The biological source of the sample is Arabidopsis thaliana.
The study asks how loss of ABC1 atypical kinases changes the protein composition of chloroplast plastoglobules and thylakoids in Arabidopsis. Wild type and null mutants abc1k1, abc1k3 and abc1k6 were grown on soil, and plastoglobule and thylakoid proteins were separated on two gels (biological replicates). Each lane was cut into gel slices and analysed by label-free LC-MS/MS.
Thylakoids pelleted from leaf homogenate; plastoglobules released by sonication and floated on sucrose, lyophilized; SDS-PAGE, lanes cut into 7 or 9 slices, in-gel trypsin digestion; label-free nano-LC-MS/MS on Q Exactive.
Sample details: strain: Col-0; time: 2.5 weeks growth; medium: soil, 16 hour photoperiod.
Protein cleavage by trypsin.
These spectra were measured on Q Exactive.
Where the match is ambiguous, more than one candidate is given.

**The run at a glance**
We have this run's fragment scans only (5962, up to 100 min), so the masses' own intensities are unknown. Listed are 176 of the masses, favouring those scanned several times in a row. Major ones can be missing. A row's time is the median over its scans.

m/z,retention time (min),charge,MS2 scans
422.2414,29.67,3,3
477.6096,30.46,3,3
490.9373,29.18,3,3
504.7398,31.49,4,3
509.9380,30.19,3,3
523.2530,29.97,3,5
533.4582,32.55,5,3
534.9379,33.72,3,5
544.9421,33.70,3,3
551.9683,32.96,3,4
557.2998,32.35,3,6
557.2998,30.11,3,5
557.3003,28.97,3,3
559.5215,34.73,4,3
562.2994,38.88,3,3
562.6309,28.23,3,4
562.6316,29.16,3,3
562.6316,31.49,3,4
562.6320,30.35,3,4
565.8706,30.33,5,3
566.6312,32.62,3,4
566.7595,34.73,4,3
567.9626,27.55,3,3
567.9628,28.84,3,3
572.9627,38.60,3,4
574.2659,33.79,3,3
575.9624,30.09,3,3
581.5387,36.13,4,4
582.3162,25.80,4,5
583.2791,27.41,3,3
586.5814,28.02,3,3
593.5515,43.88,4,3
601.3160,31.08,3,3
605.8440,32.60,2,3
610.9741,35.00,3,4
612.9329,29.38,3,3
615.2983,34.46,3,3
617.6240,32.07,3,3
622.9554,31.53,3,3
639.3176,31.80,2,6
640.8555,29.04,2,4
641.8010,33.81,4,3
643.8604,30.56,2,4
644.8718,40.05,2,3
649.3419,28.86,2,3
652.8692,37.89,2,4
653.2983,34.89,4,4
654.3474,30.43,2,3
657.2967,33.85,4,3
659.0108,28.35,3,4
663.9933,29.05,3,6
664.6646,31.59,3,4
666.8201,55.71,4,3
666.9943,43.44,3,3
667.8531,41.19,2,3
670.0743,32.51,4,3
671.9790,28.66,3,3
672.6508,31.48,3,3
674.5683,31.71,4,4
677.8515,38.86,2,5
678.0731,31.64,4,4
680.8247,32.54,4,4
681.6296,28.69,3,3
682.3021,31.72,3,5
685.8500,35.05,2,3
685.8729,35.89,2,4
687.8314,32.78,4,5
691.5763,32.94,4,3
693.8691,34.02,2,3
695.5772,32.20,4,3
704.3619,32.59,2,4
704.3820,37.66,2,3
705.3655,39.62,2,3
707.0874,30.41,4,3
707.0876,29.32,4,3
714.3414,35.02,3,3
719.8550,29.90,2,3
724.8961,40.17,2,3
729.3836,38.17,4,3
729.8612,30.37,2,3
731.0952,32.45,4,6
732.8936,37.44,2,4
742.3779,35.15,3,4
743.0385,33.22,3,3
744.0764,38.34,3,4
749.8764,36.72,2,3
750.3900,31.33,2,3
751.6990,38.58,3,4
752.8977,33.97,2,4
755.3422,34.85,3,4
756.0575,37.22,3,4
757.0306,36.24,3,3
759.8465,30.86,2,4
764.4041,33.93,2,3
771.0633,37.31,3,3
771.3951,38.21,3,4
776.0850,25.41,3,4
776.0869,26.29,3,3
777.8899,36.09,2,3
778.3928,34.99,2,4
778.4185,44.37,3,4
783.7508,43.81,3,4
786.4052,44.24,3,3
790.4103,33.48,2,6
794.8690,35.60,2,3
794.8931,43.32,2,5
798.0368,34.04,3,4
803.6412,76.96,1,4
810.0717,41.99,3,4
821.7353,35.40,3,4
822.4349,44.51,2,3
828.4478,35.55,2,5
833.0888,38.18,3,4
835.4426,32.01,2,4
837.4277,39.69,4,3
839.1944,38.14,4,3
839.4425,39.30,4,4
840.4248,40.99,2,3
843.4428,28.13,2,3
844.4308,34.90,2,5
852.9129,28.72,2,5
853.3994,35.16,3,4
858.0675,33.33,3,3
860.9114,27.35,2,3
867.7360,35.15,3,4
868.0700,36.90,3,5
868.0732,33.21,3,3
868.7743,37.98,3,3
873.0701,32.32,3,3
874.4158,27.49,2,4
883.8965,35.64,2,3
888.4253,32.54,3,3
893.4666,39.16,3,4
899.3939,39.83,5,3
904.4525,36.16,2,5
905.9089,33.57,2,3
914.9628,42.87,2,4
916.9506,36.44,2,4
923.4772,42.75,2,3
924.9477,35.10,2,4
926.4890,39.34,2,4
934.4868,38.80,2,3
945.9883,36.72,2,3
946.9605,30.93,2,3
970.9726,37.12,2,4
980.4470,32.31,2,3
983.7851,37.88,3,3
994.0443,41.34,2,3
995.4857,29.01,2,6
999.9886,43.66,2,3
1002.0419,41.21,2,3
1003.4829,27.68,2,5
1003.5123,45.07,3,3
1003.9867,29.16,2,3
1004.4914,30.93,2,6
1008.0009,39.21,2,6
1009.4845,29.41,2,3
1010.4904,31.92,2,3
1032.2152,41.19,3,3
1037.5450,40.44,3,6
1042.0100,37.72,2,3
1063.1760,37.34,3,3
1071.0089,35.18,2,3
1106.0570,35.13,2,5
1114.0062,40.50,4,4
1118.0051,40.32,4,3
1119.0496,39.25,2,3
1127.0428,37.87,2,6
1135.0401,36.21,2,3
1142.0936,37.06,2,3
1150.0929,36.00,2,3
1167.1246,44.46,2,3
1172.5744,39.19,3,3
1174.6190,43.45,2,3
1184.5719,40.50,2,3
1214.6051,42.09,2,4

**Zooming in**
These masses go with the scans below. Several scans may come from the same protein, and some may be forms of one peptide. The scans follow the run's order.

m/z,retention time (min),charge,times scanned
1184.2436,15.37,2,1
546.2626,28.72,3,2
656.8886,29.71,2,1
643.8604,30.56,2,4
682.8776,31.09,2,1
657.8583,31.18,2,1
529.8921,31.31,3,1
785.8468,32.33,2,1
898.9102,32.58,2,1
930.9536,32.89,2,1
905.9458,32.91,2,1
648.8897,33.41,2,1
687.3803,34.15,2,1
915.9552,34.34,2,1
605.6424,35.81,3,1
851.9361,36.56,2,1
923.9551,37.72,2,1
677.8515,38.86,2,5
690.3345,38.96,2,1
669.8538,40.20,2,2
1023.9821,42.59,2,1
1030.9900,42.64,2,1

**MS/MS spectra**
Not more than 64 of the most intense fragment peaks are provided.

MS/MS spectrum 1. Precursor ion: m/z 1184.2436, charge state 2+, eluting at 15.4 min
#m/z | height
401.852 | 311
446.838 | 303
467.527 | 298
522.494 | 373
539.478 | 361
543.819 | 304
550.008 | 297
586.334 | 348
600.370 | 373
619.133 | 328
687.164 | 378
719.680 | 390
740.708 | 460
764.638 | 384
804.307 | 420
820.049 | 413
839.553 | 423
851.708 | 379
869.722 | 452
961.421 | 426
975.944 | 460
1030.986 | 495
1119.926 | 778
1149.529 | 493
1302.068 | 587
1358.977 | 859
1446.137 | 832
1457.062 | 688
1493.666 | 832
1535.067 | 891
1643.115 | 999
Proposed peptide: unassigned

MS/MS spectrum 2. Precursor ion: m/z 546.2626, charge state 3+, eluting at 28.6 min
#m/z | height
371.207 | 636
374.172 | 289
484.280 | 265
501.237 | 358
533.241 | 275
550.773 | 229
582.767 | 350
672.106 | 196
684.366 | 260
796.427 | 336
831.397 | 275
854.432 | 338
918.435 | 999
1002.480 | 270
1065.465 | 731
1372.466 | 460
Proposed peptide: MELVVM[+15.9949]SM[+15.9949]EAIHSK [0.99]
Marked peaks:
- y8, 918.435
- y9, 1065.465
- y3, 371.207
- y9-CH4SO 2+, 501.237
- y10 2+, 582.767
- y8-CH4SO, 854.432
- b3, 374.172
- y9 2+, 533.241
- y7, 831.397
- y4, 484.280
- y6, 684.366
- y10-CH4SO 2+, 550.773

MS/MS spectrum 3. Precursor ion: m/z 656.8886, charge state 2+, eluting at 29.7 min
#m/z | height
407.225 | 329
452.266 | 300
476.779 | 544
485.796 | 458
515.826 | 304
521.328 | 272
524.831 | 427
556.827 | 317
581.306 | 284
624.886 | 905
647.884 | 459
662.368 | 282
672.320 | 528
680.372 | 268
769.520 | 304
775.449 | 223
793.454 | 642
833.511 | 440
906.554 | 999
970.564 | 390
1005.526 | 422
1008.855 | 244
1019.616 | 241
Proposed peptide: SIAAHTVILLM[+15.9949]K [0.99]
Marked peaks:
- b9, 906.554
- prec-CH4SO 2+, 624.886
- b8, 793.454
- y8-H2O 2+, 476.779
- prec-H2O 2+, 647.884
- y8 2+, 485.796
- y7, 833.511
- y10-CH4SO 2+, 524.831
- y8, 970.564
- y3, 407.225
- y10 2+, 556.827
- y7-CH4SO, 769.520
- b6, 581.306
- b7-H2O, 662.368
- b7, 680.372
- b10, 1019.616
- b8-H2O, 775.449

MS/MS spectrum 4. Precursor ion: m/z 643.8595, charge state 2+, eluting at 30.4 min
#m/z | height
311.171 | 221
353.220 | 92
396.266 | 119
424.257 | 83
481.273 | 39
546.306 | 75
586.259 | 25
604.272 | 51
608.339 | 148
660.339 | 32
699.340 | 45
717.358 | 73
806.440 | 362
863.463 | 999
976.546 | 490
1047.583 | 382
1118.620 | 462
Proposed peptide: APAALGPYSQAIK [0.99]
Marked peaks:
- y8, 863.463
- y9, 976.546
- y11, 1118.620
- y10, 1047.583
- y7, 806.440
- b4, 311.171
- y12 2+, 608.339
- internal PAAL, 353.220
- b5, 424.257
- b6, 481.273
- internal PYSQAI, 660.339

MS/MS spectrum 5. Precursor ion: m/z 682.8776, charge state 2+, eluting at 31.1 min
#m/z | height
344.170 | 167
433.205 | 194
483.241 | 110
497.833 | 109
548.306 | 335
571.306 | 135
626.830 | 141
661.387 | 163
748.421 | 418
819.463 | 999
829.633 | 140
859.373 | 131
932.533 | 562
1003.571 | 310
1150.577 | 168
Proposed peptide: LTM[+15.9949]ALASIGSSVAK [0.90]
Marked peaks:
- y9, 819.463
- y10, 932.533
- y8, 748.421
- y6, 548.306
- y11, 1003.571
- b4, 433.205
- b3-H2O, 344.170
- y7, 661.387

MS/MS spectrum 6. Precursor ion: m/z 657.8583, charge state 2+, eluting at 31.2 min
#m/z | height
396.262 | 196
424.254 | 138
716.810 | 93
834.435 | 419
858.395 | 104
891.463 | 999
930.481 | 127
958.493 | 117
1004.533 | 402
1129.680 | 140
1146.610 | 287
Proposed peptide: APAALGPYS[+27.9949]QAIK [0.35]
Marked peaks:
- y8, 891.463
- y7, 834.435
- y9, 1004.533
- y11, 1146.610
- a5, 396.262
- b5, 424.254

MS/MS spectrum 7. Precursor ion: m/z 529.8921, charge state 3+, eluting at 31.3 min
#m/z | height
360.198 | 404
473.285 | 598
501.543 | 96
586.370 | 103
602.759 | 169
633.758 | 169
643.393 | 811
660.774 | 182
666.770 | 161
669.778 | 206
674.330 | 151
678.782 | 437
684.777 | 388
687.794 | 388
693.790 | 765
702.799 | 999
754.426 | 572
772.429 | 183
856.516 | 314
Proposed peptide: unidentified

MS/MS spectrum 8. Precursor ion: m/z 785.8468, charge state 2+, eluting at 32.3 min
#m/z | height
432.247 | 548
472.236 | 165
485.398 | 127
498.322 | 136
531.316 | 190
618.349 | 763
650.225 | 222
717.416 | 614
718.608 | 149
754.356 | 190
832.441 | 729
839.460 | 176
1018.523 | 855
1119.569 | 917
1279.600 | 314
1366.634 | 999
Proposed peptide: GM[+15.9949]SC[+57.0215]TWDVSVAVDK [0.99]
Marked peaks:
- y12, 1366.634
- y10, 1119.569
- y9, 1018.523
- y6, 618.349
- y8, 832.441
- y7, 717.416
- y4, 432.247
- y11, 1279.600
- y5, 531.316

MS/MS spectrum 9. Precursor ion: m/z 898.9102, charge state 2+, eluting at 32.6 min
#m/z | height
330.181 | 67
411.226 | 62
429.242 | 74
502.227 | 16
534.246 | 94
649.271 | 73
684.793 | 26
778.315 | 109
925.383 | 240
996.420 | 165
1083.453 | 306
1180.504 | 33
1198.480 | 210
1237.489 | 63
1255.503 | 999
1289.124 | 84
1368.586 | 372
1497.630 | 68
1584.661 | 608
Proposed peptide: VISELGDSAFEDQC[+57.0215]GR[+14.0157] [0.70]; alternatively VISELGDSAFED[+14.0157]QC[+57.0215]GR [0.15]
Positional isomers that this scan does not fully resolve.
Marked peaks for the first candidate:
- y11, 1255.503
- y14, 1584.661
- y12, 1368.586
- y9, 1083.453
- y7, 925.383
- y10, 1198.480
- y8, 996.420
- y6, 778.315
- y4, 534.246
- y5, 649.271
- y13, 1497.630
- y11-H2O, 1237.489
- b4-H2O, 411.226
- y12 2+, 684.793

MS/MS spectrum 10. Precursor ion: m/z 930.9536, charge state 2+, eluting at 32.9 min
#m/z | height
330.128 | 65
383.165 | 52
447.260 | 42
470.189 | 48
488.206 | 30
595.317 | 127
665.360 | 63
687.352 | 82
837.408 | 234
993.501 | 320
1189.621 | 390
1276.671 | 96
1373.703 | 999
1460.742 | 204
Proposed peptide: EAEASPSPVGVGDAFSNVK [0.99]
Marked peaks:
- y14, 1373.703
- y12, 1189.621
- y10, 993.501
- y8, 837.408
- y15, 1460.742
- y12 2+, 595.317
- y13, 1276.671
- y14 2+, 687.352
- b3, 330.128
- y6, 665.360
- b5-H2O, 470.189
- y4, 447.260
- b5, 488.206

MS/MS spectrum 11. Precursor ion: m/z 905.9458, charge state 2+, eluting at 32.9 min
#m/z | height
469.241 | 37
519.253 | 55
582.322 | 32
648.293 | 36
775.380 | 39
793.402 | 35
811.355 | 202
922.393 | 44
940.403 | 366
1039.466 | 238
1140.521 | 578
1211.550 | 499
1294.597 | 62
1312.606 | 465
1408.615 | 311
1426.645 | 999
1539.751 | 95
Proposed peptide: GITINTATVEYETENR [0.99]
Marked peaks:
- y12, 1426.645
- y9, 1140.521
- y10, 1211.550
- y11, 1312.606
- y7, 940.403
- y12-H2O, 1408.615
- y8, 1039.466
- y6, 811.355
- y13, 1539.751
- y11-H2O, 1294.597
- y4, 519.253
- y7-H2O, 922.393
- y5, 648.293
- b6-H2O, 582.322

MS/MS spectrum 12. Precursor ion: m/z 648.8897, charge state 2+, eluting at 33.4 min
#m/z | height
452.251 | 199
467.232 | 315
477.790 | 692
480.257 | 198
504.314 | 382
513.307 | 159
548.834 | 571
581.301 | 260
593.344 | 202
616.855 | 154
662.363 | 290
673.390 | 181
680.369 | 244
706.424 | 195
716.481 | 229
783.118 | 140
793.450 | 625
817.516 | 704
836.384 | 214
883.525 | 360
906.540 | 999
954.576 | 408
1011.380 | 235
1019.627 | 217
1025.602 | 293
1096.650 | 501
Compared with scan 3, this peptide measures about 16.00 Da lighter. Shared peaks include scan 3's b6, b7, b8, b9 and b10. Moved by the same mass, divided by the ion's charge: that scan's y7 to 817.516, y8 to 954.576, y8 2+ to 477.790, y10 2+ to 548.834.
Proposed peptide: SIAAHTVILLMK [0.99]
Marked peaks:
- b9, 906.540
- y7, 817.516
- y8 2+, 477.790
- b8, 793.450
- y10 2+, 548.834
- y10, 1096.650
- y8, 954.576
- y4, 504.314
- y9, 1025.602
- b7-H2O, 662.363
- b6, 581.301
- b7, 680.369
- y6, 716.481
- b10, 1019.627
- b5, 480.257
- y9 2+, 513.307

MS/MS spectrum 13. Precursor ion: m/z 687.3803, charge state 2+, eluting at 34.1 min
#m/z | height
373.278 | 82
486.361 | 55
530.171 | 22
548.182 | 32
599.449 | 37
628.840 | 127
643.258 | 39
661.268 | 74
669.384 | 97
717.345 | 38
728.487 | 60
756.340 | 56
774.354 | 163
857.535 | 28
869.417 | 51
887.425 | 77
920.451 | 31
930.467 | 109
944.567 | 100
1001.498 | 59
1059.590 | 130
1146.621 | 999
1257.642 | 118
Proposed peptide: VQSDSEELLIIK [0.99]
Marked peaks:
- y10, 1146.621
- y9, 1059.590
- y11-H2O 2+, 628.840
- y11-NH3, 1257.642
- y8, 944.567
- y3, 373.278
- y6, 728.487
- b9, 1001.498
- y4, 486.361
- y5, 599.449
- y7, 857.535

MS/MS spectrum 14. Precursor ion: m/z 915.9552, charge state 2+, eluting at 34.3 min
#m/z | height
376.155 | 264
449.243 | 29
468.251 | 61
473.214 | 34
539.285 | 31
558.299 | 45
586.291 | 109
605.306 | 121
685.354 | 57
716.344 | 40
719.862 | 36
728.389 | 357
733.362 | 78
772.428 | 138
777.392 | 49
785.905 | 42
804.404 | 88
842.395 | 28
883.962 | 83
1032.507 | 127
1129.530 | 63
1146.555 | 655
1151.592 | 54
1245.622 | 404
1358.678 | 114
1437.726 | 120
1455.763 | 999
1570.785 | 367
Proposed peptide: M[+15.9949]IDPLVNDLAQHYTGK [0.99]
Marked peaks:
- y13, 1455.763
- y10, 1146.555
- y11, 1245.622
- y14, 1570.785
- y13 2+, 728.389
- b3, 376.155
- y9, 1032.507
- y5, 605.306
- y13-H2O, 1437.726
- b5, 586.291
- y7, 804.404
- prec-CH4SO 2+, 883.962
- y6, 733.362
- y10-NH3, 1129.530
- y4, 468.251
- b6, 685.354
- y14-NH3 2+, 777.392
- a5, 558.299
- y14 2+, 785.905
- y6-NH3, 716.344
- y13-NH3 2+, 719.862
- b4, 473.214
- internal PLVND, 539.285

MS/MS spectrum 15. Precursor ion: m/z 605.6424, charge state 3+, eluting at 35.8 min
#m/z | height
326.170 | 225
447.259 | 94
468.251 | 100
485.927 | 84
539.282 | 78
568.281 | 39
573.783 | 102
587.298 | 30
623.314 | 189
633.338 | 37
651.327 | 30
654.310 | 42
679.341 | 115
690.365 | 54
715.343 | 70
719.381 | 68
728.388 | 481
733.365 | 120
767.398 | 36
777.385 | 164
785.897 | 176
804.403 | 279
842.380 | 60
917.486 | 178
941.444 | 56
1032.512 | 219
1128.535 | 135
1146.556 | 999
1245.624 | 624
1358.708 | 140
Compared with scan 14, the neutral mass is about 15.99 Da lighter. Recurring here: that scan's y4, y6, y7, y9, y10, y11, y13 2+ and y14 2+.
Proposed peptide: MIDPLVNDLAQHYTGK [0.99]
Marked peaks:
- y10, 1146.556
- y11, 1245.624
- y13 2+, 728.388
- y7, 804.403
- internal IDP, 326.170
- y9, 1032.512
- y11 2+, 623.314
- y8, 917.486
- y14 2+, 785.897
- y14-NH3 2+, 777.385
- y12, 1358.708
- y10-H2O, 1128.535
- y6, 733.365
- y10 2+, 573.783
- y4, 468.251
- y13 3+, 485.927
- internal PLVND, 539.282
- y13-H2O 2+, 719.381
- y5-H2O, 587.298

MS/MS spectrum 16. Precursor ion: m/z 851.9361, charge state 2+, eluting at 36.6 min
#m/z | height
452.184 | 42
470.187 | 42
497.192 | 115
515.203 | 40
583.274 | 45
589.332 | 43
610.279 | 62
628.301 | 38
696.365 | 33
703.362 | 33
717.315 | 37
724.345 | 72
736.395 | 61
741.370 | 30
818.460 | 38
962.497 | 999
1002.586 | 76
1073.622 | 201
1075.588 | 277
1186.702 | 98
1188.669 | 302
Proposed peptide: EGDNVLLPEFGGTQVK [0.90]
Marked peaks:
- y9, 962.497
- y11, 1188.669
- y10, 1075.588
- b5-H2O, 497.192
- b7-NH3, 724.345
- b6-H2O, 610.279
- y7, 736.395
- y6, 589.332
- b5, 515.203
- b6, 628.301
- b7, 741.370

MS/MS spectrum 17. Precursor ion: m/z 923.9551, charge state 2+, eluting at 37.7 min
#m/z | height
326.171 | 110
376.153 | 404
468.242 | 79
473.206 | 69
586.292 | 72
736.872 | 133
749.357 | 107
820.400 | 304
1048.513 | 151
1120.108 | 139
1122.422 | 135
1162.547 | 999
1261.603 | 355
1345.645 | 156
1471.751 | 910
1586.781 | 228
Relative to scan 14, this peptide measures about 16.00 Da heavier. Recurring here: scan 14's b3, b4, b5 and y4. Moved by the same mass: that scan's y6 to 749.357, y7 to 820.400, y9 to 1048.513, y10 to 1162.547, y13 to 1471.751.
Proposed peptide: M[+15.9949]IDPLVNDLAQH[+15.9949]YTGK [0.70]
Marked peaks:
- y10, 1162.547
- y13, 1471.751
- b3, 376.153
- y7, 820.400
- y14, 1586.781
- y9, 1048.513
- internal IDP, 326.171
- y6, 749.357
- y4, 468.242
- b5, 586.292
- b4, 473.206

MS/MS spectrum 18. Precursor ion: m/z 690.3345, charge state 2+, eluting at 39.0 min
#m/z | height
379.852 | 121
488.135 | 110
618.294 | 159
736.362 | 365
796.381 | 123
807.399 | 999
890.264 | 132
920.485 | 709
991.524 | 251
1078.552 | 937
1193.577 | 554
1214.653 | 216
Proposed peptide: WDSALATW[+31.9898]LRE [0.85]
Marked peaks:
- y6, 807.399
- y9, 1078.552
- y7, 920.485
- y10, 1193.577
- y5, 736.362
- y8, 991.524
- y4-NH3, 618.294

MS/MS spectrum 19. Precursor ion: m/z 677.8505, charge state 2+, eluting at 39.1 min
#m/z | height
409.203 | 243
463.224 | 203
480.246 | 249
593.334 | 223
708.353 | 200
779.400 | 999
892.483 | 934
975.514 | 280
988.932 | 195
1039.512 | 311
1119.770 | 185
Proposed peptide: TTIM[+15.9949]LADLADFK [0.99]
Marked peaks:
- y7, 779.400
- y8, 892.483
- y9, 1039.512
- y9-CH4SO, 975.514
- y4, 480.246
- y3, 409.203
- y5, 593.334
- b4, 463.224
- y6, 708.353

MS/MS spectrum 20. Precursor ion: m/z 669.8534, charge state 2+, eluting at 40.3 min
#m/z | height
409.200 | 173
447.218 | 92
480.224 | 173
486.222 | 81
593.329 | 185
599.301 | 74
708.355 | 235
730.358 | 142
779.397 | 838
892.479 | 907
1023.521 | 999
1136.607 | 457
Relative to scan 19, the neutral mass is about 15.99 Da lighter. Shared peaks include that scan's y5, y6, y7 and y8. Shifted by that mass: that scan's y9 to 1023.521.
Proposed peptide: TTIMLADLADFK [0.99]
Marked peaks:
- y9, 1023.521
- y8, 892.479
- y7, 779.397
- y10, 1136.607
- y6, 708.355
- y5, 593.329

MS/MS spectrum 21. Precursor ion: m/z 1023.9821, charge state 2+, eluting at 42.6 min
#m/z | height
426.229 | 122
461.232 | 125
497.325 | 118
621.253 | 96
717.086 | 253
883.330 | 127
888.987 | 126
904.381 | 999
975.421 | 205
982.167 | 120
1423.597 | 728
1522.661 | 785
Proposed peptide: ATGPVVVDFWAPWC[+57.0215]GPC[+57.0215]K [0.90]
Marked peaks:
- y7, 904.381
- y12, 1522.661
- y11, 1423.597
- y8, 975.421
- y5, 621.253

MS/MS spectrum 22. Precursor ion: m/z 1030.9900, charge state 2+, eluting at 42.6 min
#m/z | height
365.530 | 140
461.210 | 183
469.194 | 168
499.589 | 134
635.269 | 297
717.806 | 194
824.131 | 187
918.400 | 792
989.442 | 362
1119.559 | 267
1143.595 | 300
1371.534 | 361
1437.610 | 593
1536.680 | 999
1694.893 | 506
Proposed peptide: ATGPVVVDFWAPWC[+71.0371]GPC[+57.0215]K [0.35]
Marked peaks:
- y12, 1536.680
- y7, 918.400
- y11, 1437.610
- y8, 989.442
- b11, 1143.595
- y5, 635.269
- y4, 461.210

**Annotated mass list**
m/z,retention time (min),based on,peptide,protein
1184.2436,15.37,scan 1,unlabelled,-
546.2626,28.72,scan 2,MELVVM[+15.9949]SM[+15.9949]EAIHSK,UspA domain-containing protein (A0A178UCV0)
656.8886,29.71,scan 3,SIAAHTVILLM[+15.9949]K,ISPF
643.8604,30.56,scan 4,APAALGPYSQAIK,RIDA
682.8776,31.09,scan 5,LTM[+15.9949]ALASIGSSVAK,TUFA
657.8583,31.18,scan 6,APAALGPYS[+27.9949]QAIK (only a guess),"RIDA, if the peptide is right"
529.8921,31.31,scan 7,unlabelled,-
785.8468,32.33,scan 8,GM[+15.9949]SC[+57.0215]TWDVSVAVDK,(S)-ureidoglycine aminohydrolase cupin domain-containing protein (A0A654FMZ3)
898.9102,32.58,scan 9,VISELGDSAFEDQC[+57.0215]GR[+14.0157] (site uncertain),BCA1
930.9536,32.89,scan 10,EAEASPSPVGVGDAFSNVK,UspA domain-containing protein (A0A178UCV0)
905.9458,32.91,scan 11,GITINTATVEYETENR,TUFA
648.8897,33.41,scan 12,SIAAHTVILLMK,ISPF
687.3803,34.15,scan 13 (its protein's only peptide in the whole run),VQSDSEELLIIK,CUTA (rests on one peptide)
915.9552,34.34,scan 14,M[+15.9949]IDPLVNDLAQHYTGK,TRXM2
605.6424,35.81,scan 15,MIDPLVNDLAQHYTGK,TRXM2
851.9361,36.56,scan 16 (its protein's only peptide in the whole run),EGDNVLLPEFGGTQVK,T26J12.12 (rests on one peptide)
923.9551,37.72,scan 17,M[+15.9949]IDPLVNDLAQH[+15.9949]YTGK (uncertain),"TRXM2, if the peptide is right"
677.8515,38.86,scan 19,TTIM[+15.9949]LADLADFK,RIDA
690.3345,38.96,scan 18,WDSALATW[+31.9898]LRE,NDPK2
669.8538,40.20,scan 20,TTIMLADLADFK,RIDA
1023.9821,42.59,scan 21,ATGPVVVDFWAPWC[+57.0215]GPC[+57.0215]K,TRXM2
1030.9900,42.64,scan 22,ATGPVVVDFWAPWC[+71.0371]GPC[+57.0215]K (only a guess),"TRXM2, if the peptide is right"

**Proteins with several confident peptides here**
- Scans 2 and 10: 2 peptides of UspA domain-containing protein (AXX17_At5g66020, A0A178UCV0). These scans cover residues 66-84 and 179-192 of its 212 residues.
- Scans 4, 19 and 20: 2 peptides of Reactive Intermediate Deaminase A, chloroplastic (RIDA, Q94JQ4). These scans cover residues 72-84 and 137-148 of its 187 residues. Scan 6 may belong here too.
- Scans 5 and 11: 2 peptides of Elongation factor Tu, chloroplastic (TUFA, P17745). These scans cover residues 99-112 and 127-142 of its 476 residues.
- Scans 14, 15 and 21: 2 peptides of Thioredoxin M2, chloroplastic (TRXM2, Q9SEU8). These scans cover residues 97-130 of its 186 residues. Scans 17 and 22 may belong here too.